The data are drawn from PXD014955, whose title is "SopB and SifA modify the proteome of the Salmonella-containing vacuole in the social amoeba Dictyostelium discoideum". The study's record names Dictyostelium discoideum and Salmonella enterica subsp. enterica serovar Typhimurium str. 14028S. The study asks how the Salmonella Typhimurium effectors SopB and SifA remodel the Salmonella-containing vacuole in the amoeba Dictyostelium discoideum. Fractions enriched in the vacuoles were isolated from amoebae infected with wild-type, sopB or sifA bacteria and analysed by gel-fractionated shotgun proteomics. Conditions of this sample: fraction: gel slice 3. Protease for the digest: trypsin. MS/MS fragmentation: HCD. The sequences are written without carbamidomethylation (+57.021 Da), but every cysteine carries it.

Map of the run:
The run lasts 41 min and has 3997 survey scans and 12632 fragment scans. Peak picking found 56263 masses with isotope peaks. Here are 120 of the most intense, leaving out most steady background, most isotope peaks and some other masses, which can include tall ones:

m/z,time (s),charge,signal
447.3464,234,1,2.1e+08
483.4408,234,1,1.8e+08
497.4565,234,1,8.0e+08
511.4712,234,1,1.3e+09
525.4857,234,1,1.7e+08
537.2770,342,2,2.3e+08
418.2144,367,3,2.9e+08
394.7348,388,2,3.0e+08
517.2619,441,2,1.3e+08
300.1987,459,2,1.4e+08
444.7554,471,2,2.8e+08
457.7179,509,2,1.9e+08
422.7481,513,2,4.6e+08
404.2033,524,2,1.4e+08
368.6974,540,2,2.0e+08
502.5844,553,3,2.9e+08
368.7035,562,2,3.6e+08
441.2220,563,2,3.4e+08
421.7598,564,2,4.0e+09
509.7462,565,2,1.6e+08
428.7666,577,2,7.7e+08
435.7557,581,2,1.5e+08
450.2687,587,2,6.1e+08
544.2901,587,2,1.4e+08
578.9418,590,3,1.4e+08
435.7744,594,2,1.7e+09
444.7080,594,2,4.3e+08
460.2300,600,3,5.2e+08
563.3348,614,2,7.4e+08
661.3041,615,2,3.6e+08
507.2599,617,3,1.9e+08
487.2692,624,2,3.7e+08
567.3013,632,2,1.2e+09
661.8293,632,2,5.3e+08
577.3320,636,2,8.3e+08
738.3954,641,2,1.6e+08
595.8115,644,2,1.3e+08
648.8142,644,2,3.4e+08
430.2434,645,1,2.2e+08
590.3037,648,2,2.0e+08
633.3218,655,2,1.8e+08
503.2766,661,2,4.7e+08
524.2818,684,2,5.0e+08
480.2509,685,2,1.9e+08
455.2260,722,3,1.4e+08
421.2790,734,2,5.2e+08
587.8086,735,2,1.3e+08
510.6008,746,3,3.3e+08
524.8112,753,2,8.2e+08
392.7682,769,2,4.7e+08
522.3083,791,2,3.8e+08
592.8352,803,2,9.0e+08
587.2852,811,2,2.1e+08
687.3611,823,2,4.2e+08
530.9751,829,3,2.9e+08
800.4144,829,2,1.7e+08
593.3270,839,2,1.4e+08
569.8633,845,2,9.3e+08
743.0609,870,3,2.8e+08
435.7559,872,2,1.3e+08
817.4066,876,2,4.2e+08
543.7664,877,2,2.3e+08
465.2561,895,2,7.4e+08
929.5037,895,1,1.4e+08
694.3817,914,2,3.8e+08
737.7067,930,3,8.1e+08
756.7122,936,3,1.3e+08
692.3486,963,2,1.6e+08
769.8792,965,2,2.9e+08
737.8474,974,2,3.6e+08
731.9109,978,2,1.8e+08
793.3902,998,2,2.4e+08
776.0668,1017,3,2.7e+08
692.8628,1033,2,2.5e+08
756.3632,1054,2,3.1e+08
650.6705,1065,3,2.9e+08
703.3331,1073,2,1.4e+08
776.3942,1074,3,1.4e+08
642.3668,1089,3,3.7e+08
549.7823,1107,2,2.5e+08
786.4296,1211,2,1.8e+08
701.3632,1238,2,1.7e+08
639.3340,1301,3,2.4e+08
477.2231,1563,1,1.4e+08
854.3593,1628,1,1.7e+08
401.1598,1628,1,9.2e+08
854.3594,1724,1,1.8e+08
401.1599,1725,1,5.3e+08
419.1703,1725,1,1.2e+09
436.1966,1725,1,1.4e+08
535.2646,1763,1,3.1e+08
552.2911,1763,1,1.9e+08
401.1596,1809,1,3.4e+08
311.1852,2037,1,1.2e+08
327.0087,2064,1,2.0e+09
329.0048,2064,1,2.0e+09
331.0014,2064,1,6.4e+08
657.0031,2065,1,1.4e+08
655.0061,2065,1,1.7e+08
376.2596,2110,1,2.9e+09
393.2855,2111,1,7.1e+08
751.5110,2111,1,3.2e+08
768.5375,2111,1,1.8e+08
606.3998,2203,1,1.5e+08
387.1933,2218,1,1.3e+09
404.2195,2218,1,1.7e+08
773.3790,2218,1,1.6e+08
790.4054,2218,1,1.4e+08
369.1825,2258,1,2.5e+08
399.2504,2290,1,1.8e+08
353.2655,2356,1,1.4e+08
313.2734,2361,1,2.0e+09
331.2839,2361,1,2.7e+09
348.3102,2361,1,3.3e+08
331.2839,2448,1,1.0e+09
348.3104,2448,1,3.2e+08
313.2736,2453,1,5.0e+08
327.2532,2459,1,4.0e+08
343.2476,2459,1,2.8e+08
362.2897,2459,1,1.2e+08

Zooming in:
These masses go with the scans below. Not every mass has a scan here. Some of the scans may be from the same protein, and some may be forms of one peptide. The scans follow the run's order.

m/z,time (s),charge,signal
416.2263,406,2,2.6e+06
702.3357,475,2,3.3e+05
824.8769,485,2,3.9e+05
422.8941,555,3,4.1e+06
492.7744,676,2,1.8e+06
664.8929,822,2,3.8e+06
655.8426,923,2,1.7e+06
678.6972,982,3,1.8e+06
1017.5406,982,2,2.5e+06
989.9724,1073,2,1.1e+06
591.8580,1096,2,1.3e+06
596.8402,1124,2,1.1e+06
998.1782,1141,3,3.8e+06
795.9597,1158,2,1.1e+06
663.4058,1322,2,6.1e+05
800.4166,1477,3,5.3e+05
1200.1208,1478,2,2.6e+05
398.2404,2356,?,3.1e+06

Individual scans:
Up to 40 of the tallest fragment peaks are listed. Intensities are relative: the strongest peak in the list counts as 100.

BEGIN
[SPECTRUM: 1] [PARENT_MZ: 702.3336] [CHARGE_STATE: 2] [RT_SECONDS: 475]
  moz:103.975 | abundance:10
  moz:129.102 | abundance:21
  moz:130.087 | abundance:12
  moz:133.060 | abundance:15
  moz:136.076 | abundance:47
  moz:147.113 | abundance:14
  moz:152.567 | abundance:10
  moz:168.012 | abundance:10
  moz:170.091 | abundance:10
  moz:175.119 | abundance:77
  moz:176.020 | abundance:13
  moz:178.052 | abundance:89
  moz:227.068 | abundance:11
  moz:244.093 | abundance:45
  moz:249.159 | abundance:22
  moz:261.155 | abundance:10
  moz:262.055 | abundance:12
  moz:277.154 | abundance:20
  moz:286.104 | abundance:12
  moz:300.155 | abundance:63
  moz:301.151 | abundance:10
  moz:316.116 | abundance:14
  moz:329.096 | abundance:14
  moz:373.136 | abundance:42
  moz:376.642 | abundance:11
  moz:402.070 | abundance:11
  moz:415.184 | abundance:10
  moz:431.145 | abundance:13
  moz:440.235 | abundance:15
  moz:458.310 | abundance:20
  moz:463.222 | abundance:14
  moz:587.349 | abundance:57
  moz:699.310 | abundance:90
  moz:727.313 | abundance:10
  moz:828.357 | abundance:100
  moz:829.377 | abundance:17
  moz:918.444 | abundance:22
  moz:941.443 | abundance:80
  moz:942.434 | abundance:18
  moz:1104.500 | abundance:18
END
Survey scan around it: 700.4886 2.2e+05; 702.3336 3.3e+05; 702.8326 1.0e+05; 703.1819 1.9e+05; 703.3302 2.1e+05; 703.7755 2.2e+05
Likeliest peptide: ADIYLEGSDQHR (firm, 99%)
Peak assignments: 136.076 [Y immonium], 175.119 [y1], 244.093 [DQ internal], 249.159 [IY-CO internal], 277.154 [IY internal], 300.155 [b3], 440.235 [y3], 463.222 [b4], 699.310 [y6], 828.357 [y7], 941.443 [y8], 1104.500 [y9]

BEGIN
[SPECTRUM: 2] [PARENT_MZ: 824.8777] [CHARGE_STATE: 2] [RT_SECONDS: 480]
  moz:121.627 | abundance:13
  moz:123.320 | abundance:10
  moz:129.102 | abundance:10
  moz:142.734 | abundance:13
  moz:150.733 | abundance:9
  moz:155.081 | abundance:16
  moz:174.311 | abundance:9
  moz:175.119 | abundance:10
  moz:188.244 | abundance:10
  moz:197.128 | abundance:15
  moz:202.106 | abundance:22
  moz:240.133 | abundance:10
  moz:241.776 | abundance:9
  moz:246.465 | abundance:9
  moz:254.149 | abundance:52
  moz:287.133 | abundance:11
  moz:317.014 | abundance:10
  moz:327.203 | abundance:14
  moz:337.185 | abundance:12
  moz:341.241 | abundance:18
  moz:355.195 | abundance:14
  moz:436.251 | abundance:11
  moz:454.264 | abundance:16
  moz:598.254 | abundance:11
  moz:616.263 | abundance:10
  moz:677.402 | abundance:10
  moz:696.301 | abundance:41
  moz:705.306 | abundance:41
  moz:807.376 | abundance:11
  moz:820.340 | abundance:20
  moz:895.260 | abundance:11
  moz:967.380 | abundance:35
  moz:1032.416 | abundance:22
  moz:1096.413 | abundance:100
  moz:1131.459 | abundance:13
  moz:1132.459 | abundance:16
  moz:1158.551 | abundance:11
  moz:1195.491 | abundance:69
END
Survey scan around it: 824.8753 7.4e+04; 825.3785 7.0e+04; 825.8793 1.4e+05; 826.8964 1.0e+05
Likeliest peptide: VTGPVVEM(+15.99)DGDEQTR (firm, 99%)
Peak assignments: 155.081 [GP internal], 175.119 [y1], 197.128 [PV internal], 240.133 [b3-H2O], 254.149 [GPV internal], 327.203 [a4], 337.185 [b4-H2O], 355.195 [b4], 436.251 [b5-H2O], 454.264 [b5], 598.254 [y10^2], 696.301 [y12^2], 705.306 [y6], 820.340 [y7], 967.380 [y8], 1032.416 [y9-CH4SO], 1096.413 [y9], 1195.491 [y10]

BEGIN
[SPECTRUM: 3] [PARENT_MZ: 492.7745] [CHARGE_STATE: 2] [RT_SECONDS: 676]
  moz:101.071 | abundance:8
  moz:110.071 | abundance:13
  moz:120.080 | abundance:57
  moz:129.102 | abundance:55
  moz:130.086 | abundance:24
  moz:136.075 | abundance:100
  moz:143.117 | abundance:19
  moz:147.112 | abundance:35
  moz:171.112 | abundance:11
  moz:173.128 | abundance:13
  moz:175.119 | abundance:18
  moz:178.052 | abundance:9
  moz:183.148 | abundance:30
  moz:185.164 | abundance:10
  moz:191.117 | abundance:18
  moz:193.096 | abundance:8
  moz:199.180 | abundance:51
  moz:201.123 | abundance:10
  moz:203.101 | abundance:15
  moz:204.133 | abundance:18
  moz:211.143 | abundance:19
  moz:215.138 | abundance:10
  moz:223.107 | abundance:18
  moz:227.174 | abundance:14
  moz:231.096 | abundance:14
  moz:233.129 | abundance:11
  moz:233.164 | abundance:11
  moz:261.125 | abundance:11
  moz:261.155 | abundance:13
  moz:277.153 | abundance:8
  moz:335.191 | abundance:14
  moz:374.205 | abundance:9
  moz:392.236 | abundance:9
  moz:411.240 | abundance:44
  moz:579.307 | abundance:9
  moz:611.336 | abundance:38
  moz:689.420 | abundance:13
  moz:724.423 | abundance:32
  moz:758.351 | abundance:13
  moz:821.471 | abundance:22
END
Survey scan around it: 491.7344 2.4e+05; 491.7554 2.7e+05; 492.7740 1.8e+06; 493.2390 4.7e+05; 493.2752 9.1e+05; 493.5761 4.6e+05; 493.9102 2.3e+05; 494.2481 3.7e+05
Likeliest peptide: YPLYLSTK (firm, 99%)
Peak assignments: 129.102 [y1-H2O], 130.086 [y1-NH3], 136.075 [Y immonium], 147.112 [y1], 233.129 [a2], 261.125 [b2], 335.191 [y3], 374.205 [b3], 411.240 [y7^2], 611.336 [y5], 724.423 [y6], 821.471 [y7]

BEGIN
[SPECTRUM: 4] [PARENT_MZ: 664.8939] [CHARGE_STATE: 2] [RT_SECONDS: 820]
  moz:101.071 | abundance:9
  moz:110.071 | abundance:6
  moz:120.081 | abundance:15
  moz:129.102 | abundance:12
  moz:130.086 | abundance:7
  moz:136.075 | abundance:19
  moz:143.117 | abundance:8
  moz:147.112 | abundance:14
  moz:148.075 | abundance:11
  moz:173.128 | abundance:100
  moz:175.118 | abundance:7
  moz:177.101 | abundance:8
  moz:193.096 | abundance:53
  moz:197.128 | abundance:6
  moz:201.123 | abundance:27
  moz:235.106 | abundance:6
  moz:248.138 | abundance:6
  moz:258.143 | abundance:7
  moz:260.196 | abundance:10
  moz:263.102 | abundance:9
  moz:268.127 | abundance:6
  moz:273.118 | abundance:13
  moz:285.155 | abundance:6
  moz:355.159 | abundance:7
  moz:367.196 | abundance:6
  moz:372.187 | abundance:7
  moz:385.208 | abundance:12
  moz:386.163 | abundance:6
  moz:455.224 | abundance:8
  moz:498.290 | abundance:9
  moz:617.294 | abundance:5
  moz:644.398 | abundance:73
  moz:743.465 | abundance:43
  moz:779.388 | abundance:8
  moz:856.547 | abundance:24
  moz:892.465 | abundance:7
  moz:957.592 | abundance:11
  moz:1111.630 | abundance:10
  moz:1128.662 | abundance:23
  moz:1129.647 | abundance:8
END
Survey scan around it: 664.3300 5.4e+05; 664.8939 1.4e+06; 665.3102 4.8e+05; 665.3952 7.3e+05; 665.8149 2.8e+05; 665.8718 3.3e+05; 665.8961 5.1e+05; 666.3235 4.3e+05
Likeliest peptide: SIGNTIVPSTVIK (firm, 99%)
Peak assignments: 129.102 [y1-H2O], 130.086 [y1-NH3], 147.112 [y1], 173.128 [a2], 197.128 [VP internal], 201.123 [b2], 258.143 [b3], 260.196 [y2], 273.118 [GNT internal], 285.155 [IGN internal], 355.159 [b4-NH3], 372.187 [b4], 385.208 [VPST internal], 455.224 [b5-H2O], 498.290 [PSTVI internal], 644.398 [y6], 743.465 [y7], 856.547 [y8], 957.592 [y9], 1111.630 [y11-NH3], 1128.662 [y11]

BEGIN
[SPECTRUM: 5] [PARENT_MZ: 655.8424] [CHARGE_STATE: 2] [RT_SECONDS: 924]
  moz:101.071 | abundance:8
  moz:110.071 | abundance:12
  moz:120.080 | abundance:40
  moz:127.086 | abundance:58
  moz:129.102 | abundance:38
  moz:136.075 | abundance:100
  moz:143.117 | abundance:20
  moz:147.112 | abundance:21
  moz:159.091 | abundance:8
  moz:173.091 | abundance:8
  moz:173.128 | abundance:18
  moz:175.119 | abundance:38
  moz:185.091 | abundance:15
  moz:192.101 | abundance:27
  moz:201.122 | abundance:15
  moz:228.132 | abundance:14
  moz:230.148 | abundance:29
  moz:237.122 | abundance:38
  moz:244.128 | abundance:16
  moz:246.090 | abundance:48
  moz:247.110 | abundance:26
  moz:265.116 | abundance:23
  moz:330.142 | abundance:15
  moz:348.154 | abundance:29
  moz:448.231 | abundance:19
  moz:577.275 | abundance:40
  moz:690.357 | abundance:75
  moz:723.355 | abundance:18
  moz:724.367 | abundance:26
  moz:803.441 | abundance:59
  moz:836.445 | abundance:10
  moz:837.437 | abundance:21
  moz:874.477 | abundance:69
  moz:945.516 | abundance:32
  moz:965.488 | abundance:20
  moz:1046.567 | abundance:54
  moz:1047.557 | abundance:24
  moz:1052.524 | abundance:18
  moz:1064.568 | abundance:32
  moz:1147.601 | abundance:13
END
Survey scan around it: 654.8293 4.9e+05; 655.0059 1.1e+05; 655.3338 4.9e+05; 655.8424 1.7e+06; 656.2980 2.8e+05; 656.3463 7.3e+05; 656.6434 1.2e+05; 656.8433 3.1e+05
Likeliest peptide: YTTAALLELCR (firm, 99%)
Peak assignments: 136.075 [Y immonium], 173.091 [TA internal], 175.119 [y1], 237.122 [a2], 244.128 [TAA internal], 247.110 [b2-H2O], 265.116 [b2], 348.154 [b3-H2O], 448.231 [y3], 577.275 [y4], 690.357 [y5], 803.441 [y6], 874.477 [y7], 945.516 [y8], 1046.567 [y9], 1147.601 [y10]

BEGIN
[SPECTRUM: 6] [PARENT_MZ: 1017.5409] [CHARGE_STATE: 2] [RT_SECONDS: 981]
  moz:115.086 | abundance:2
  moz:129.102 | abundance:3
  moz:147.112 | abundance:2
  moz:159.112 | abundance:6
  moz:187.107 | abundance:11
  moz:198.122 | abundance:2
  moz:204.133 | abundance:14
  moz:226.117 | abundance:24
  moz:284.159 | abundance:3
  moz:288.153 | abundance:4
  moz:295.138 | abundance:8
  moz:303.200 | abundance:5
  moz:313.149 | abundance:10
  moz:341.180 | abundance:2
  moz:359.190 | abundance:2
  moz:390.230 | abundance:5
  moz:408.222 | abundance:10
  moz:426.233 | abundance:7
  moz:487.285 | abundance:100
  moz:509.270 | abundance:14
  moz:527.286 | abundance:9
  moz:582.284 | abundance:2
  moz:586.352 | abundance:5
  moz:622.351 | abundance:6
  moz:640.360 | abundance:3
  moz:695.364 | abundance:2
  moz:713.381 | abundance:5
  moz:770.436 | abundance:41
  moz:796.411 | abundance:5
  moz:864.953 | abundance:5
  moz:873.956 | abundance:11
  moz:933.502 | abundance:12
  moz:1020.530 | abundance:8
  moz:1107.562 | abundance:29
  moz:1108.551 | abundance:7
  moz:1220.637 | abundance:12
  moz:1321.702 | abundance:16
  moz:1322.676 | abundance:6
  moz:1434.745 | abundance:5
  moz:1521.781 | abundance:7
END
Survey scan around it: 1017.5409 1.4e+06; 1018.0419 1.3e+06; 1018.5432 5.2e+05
Likeliest peptide: SVTPQSLTISSYPSVPSVGK (firm, 99%)
Peak assignments: 129.102 [y1-H2O], 147.112 [y1], 159.112 [a2], 187.107 [b2], 198.122 [PQ-CO internal], 204.133 [y2], 226.117 [PQ internal], 284.159 [PSV internal], 288.153 [b3], 295.138 [PQS-H2O internal], 303.200 [y3], 313.149 [PQS internal], 341.180 [PSVG internal], 390.230 [y4], 426.233 [VTPQ internal], 487.285 [y5], 582.284 [b6-H2O], 586.352 [y6], 640.360 [PQSLTI internal], 695.364 [b7-H2O], 713.381 [b7], 770.436 [y8], 796.411 [b8-H2O], 864.953 [y17-H2O^2], 873.956 [y17^2], 933.502 [y9], 1020.530 [y10], 1107.562 [y11], 1220.637 [y12], 1321.702 [y13], 1521.781 [y15]

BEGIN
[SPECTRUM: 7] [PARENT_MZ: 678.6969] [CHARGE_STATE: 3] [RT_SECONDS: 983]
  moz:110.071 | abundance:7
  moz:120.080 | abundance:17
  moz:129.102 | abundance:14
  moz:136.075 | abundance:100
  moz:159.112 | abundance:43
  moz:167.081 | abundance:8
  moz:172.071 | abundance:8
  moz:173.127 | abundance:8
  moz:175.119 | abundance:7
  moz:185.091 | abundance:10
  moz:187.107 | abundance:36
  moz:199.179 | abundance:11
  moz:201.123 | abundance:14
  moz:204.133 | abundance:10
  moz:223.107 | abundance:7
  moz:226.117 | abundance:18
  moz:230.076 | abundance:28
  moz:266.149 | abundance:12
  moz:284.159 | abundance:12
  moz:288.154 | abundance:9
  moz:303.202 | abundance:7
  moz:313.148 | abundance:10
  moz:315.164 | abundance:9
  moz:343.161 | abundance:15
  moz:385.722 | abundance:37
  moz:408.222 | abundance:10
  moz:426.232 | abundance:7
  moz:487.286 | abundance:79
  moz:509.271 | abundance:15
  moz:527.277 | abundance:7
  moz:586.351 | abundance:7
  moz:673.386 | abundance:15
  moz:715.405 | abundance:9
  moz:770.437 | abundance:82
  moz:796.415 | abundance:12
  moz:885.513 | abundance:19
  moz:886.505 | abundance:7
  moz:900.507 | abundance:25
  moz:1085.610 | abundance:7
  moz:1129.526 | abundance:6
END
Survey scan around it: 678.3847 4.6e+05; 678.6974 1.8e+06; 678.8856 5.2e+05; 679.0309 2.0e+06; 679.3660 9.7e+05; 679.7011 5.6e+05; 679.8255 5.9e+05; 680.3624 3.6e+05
The same neutral mass as scan 6, at another charge and at about the same time. The peaks in common include that scan's b2, b3, y2, y3, y5, y6 and y8.
Likeliest peptide: SVTPQSLTISSYPSVPSVGK (good, 90%)
Peak assignments: 129.102 [y1-H2O], 136.075 [Y immonium], 159.112 [a2], 167.081 [PS-H2O internal], 173.127 [VT-CO internal], 185.091 [PS internal], 187.107 [b2], 201.123 [VT internal], 204.133 [y2], 226.117 [PQ internal], 266.149 [PSV-H2O internal], 284.159 [PSV internal], 288.154 [b3], 303.202 [y3], 313.148 [PQS internal], 385.722 [y8^2], 426.232 [VTPQ internal], 487.286 [y5], 527.277 [PQSLT internal], 586.351 [y6], 673.386 [y7], 770.437 [y8], 796.415 [b8-H2O]

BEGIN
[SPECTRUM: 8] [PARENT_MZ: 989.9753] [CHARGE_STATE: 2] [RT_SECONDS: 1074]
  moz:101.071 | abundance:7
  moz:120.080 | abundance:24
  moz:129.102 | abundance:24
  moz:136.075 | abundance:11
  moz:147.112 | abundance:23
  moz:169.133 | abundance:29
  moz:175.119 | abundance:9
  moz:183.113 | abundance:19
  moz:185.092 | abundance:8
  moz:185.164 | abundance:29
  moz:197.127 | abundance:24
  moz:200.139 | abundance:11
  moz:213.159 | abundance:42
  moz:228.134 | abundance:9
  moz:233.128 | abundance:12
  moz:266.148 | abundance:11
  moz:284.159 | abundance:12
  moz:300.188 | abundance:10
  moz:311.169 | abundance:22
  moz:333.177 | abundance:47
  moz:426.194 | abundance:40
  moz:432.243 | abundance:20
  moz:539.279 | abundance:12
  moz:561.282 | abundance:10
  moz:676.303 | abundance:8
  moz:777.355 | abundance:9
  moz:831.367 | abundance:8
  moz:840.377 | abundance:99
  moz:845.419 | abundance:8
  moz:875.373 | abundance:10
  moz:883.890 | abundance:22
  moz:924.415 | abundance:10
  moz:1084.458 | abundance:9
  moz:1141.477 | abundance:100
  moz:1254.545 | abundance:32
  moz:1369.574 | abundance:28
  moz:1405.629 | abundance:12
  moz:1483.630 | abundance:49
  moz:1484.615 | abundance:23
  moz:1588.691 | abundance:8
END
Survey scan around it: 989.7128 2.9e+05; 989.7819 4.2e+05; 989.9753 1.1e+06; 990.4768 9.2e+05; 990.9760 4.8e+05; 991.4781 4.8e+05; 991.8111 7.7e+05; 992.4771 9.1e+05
Likeliest peptide: VLSPVNDLGCFTDEVGEK (firm, 99%)
Peak assignments: 120.080 [F immonium], 129.102 [y1-H2O], 147.112 [y1], 169.133 [PV-CO internal], 185.092 [SP internal], 185.164 [a2], 197.127 [PV internal], 213.159 [b2], 266.148 [SPV-H2O internal], 284.159 [SPV internal], 300.188 [b3], 311.169 [PVN internal], 333.177 [y3], 426.194 [PVND internal], 432.243 [y4], 539.279 [PVNDL internal], 561.282 [y5], 676.303 [y6], 777.355 [y7], 831.367 [y15-H2O^2], 840.377 [y15^2], 875.373 [y16-NH3^2], 883.890 [y16^2], 924.415 [y8], 1084.458 [y9], 1141.477 [y10], 1254.545 [y11], 1369.574 [y12], 1483.630 [y13]

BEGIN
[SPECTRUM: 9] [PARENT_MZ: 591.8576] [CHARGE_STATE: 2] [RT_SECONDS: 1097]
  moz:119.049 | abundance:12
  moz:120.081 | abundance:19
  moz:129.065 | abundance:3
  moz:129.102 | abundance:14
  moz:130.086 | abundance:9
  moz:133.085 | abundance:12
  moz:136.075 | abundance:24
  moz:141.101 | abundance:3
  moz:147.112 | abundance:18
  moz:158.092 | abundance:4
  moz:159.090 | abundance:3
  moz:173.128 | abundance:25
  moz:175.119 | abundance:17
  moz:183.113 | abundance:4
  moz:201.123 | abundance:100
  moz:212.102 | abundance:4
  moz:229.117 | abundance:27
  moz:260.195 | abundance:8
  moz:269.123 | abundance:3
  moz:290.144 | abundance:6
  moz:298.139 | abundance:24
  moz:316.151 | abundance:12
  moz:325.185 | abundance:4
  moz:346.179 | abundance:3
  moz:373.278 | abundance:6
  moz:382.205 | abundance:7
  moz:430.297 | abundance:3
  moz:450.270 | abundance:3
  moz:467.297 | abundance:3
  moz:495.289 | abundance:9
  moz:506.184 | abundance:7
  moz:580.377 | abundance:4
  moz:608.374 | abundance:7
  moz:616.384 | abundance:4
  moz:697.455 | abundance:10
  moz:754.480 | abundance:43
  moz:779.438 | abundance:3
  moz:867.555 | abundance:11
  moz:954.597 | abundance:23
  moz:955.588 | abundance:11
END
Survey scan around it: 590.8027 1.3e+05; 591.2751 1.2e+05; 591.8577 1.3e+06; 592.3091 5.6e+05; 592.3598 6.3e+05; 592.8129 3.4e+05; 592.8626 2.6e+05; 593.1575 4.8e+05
Likeliest peptide: DISIGPNILIK (firm, 99%)
Peak assignments: 129.102 [y1-H2O], 130.086 [y1-NH3], 147.112 [y1], 201.123 [a2], 212.102 [PN internal], 229.117 [b2], 260.195 [y2], 269.123 [GPN internal], 298.139 [b3-H2O], 316.151 [b3], 325.185 [PNI internal], 373.278 [y3], 382.205 [IGPN internal], 697.455 [y6], 754.480 [y7], 867.555 [y8], 954.597 [y9]

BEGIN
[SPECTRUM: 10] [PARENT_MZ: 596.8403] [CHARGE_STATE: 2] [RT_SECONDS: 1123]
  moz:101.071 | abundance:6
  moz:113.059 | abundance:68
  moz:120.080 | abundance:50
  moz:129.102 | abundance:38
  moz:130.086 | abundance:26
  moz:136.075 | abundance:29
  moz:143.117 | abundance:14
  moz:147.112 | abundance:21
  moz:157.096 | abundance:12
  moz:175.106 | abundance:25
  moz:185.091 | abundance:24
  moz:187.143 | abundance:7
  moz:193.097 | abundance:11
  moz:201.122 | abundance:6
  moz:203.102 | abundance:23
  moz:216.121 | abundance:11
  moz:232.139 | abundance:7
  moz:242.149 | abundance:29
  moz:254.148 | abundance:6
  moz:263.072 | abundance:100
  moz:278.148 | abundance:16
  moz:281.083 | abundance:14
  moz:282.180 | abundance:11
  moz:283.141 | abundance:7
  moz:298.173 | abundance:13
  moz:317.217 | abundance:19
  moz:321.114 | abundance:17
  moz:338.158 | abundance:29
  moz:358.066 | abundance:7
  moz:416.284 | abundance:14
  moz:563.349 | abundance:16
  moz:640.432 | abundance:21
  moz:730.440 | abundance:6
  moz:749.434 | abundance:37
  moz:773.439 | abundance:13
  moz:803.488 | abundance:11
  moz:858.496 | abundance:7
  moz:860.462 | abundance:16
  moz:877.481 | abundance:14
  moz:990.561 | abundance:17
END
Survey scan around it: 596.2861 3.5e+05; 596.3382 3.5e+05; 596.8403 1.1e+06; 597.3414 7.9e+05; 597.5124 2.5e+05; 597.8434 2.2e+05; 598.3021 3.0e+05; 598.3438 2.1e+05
Likeliest peptide: TTLQWFVGLK (firm, 99%)
Peak assignments: 101.071 [Q immonium], 120.080 [F immonium], 129.102 [y1-H2O], 130.086 [y1-NH3], 147.112 [y1], 175.106 [a2], 185.091 [b2-H2O], 203.102 [b2], 282.180 [y5^2], 298.173 [b3-H2O], 317.217 [y3], 416.284 [y4], 563.349 [y5], 749.434 [y6], 860.462 [y7-NH3], 877.481 [y7], 990.561 [y8]

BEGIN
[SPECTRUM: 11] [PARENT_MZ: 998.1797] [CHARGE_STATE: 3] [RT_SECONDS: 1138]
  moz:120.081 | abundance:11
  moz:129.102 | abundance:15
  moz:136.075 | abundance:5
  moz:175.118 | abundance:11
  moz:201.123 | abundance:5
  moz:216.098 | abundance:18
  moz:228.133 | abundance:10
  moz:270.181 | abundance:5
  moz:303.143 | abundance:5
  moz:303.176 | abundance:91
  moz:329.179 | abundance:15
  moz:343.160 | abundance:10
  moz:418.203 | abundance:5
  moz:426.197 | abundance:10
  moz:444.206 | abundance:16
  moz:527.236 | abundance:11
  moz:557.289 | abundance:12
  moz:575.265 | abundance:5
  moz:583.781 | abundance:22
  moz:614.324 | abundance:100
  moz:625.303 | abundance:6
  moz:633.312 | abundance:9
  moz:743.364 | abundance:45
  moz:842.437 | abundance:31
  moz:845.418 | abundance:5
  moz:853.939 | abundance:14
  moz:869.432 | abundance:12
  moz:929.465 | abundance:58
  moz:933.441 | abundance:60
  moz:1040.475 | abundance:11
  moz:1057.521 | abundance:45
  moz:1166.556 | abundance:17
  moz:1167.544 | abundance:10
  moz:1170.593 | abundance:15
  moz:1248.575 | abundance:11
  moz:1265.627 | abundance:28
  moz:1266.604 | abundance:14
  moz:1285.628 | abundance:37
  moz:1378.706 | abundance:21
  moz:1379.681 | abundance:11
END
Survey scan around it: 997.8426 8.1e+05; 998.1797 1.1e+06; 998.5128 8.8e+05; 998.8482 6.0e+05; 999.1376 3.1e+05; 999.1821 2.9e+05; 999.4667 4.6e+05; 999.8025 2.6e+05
Likeliest peptide: unassigned

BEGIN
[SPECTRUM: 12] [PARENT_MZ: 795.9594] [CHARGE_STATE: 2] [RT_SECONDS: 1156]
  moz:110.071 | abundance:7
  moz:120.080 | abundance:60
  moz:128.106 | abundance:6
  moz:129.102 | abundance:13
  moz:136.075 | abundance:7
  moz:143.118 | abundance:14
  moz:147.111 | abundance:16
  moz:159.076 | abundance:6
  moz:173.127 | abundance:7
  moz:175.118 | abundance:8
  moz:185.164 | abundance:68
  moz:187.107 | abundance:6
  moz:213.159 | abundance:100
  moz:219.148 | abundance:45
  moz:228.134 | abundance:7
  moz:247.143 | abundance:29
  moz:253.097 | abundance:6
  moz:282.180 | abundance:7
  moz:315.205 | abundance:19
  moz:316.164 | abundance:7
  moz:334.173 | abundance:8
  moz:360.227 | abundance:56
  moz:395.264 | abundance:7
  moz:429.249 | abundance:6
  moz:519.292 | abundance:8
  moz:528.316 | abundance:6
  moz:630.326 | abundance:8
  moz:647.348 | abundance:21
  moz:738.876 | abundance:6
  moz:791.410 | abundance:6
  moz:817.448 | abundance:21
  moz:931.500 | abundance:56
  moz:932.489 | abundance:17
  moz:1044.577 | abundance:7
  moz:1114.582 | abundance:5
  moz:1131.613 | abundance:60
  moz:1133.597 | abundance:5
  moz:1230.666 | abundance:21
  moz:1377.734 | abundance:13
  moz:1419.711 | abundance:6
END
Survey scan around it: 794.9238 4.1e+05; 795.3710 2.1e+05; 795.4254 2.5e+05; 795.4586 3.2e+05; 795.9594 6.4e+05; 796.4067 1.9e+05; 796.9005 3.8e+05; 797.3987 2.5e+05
Likeliest peptide: IVFVSINGIQCIVK at M+1 (firm, 99%)
Peak assignments: 120.080 [F immonium], 129.102 [y1-H2O], 147.111 [y1], 185.164 [a2], 187.107 [VS internal], 213.159 [b2], 219.148 [VF-CO internal], 228.134 [IN internal], 247.143 [VF internal], 316.164 [FVS-H2O internal], 334.173 [FVS internal], 360.227 [b3], 519.292 [y4], 528.316 [b5-H2O], 630.326 [y5-NH3], 647.348 [y5], 817.448 [y7], 931.500 [y8], 1044.577 [y9], 1114.582 [y10-NH3], 1131.613 [y10], 1230.666 [y11], 1377.734 [y12]

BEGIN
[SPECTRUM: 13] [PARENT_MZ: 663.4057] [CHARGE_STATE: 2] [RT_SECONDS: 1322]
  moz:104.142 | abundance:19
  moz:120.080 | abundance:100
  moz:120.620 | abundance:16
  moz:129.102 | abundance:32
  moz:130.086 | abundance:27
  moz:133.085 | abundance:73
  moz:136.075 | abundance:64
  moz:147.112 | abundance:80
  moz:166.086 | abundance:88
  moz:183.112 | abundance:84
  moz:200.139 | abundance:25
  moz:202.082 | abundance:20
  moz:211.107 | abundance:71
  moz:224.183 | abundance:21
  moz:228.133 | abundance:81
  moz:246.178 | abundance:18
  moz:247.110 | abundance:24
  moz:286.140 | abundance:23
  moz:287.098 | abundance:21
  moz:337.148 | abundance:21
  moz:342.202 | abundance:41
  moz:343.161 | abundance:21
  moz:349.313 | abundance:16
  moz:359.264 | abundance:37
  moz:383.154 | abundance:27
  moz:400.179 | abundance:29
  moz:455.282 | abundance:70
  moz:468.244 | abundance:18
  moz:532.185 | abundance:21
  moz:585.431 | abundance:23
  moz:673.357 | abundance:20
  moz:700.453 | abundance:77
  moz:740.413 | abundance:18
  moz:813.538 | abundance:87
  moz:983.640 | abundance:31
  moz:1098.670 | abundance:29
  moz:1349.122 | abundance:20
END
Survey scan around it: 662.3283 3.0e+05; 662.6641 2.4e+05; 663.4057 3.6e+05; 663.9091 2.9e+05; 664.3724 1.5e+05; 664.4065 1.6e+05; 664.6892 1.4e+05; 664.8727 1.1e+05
Likeliest peptide: LNDGLIDLILVK (firm, 99%)
Peak assignments: 129.102 [y1-H2O], 130.086 [y1-NH3], 147.112 [y1], 200.139 [a2], 211.107 [b2-NH3], 228.133 [b2], 246.178 [y2], 286.140 [DGL internal], 287.098 [NDG internal], 342.202 [LID internal], 343.161 [b3], 359.264 [y3], 383.154 [b4-NH3], 400.179 [b4], 455.282 [LIDL internal], 585.431 [y5], 700.453 [y6], 813.538 [y7], 983.640 [y9], 1098.670 [y10]

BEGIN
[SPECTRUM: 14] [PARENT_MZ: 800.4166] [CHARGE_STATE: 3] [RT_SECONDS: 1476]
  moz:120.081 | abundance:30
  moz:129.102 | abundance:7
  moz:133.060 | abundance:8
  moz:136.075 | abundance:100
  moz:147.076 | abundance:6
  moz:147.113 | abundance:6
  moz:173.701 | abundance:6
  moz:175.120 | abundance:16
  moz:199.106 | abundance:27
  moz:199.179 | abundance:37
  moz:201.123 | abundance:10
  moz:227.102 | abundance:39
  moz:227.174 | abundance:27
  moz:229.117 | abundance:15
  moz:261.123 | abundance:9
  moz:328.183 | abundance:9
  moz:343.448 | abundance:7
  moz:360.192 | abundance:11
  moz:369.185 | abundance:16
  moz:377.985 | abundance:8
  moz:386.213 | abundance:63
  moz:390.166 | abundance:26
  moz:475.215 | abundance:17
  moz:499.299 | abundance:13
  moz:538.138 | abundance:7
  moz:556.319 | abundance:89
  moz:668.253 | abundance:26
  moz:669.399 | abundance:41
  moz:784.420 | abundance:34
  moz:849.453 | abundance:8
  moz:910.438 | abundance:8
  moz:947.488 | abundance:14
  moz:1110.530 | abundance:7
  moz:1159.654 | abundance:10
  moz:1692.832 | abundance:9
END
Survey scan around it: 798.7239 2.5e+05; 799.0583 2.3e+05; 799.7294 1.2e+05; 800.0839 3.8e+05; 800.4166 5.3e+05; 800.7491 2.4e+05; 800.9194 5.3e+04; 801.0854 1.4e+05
Likeliest peptide: LIFPYVDITPEYYDLGLPNR at M+1 (good, 90%)
Peak assignments: 120.081 [F immonium], 136.075 [Y immonium], 175.120 [y1], 199.106 [TP internal], 199.179 [a2], 201.123 [DI-CO internal], 227.102 [PE internal], 227.174 [b2], 229.117 [DI internal], 261.123 [PY internal], 328.183 [VDI internal], 360.192 [PYV internal], 369.185 [y3-NH3], 386.213 [y3], 390.166 [PEY internal], 475.215 [PYVD internal], 499.299 [y4], 556.319 [y5], 668.253 [PEYYD internal], 669.399 [y6], 784.420 [y7], 947.488 [y8], 1159.654 [b10]

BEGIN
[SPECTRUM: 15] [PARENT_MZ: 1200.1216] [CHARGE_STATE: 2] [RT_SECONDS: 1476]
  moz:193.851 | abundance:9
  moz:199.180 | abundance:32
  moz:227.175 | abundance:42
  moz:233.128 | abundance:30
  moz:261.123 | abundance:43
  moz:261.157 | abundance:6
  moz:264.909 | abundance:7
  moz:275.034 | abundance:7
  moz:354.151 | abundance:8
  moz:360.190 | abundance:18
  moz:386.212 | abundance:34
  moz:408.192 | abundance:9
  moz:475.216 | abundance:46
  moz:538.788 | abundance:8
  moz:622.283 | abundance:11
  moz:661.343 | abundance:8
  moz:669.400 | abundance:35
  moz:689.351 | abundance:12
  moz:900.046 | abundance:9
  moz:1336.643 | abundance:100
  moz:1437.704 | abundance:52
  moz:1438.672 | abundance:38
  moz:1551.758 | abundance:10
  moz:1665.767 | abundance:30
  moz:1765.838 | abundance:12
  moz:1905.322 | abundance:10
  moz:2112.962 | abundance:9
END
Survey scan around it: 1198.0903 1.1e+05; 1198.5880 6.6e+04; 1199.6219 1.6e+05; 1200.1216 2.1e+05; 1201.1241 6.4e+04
Likeliest peptide: LIFPYVDITPEYYDLGLPNR at M+1 (good, 90%)
Peak assignments: 199.180 [a2], 227.175 [b2], 233.128 [PY-CO internal], 261.123 [PY internal], 261.157 [IF internal], 360.190 [PYV internal], 386.212 [y3], 408.192 [FPY internal], 475.216 [PYVD internal], 669.400 [y6], 689.351 [PYVDIT internal], 1336.643 [y11], 1437.704 [y12]

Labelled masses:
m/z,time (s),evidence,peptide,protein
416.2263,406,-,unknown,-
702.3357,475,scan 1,ADIYLEGSDQHR,mileS
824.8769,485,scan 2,VTGPVVEM(+15.99)DGDEQTR,idhM
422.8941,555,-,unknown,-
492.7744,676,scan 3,YPLYLSTK,idhM
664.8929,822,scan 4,SIGNTIVPSTVIK,mileS
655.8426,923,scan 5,YTTAALLELCR,sgkC
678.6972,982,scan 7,SVTPQSLTISSYPSVPSVGK,gp130
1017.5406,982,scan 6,SVTPQSLTISSYPSVPSVGK,gp130
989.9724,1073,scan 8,VLSPVNDLGCFTDEVGEK,mileS
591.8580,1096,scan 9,DISIGPNILIK,mileS
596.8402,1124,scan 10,TTLQWFVGLK,mileS
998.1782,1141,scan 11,unknown,-
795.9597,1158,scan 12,IVFVSINGIQCIVK at M+1,gp130
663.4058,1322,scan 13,LNDGLIDLILVK,sgkC
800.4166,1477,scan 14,LIFPYVDITPEYYDLGLPNR at M+1,idhM
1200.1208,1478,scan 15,LIFPYVDITPEYYDLGLPNR at M+1,idhM
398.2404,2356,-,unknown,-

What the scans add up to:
- Scans 1, 4, 8, 9 and 10: 5 peptides of Probable isoleucine--tRNA ligase, mitochondrial (mileS, Q54CE4). These scans cover residues 402-419, 467-476, 609-620, 659-671 and 699-709 of its 1034 residues.
- Scans 2, 3, 14 and 15: 3 peptides of Isocitrate dehydrogenase [NADP], mitochondrial (idhM, Q75JR2). These scans cover residues 29-43, 53-72 and 226-233 of its 428 residues.
- Scans 5 and 13: 2 peptides of Sphingosine kinase related protein (sgkC, Q75JX1). These scans cover residues 539-549 and 596-607 of its 725 residues.
- Scans 6, 7 and 12: 2 peptides of Glycoprotein 130 (gp130, Q95US4). These scans cover residues 670-703 of its 768 residues.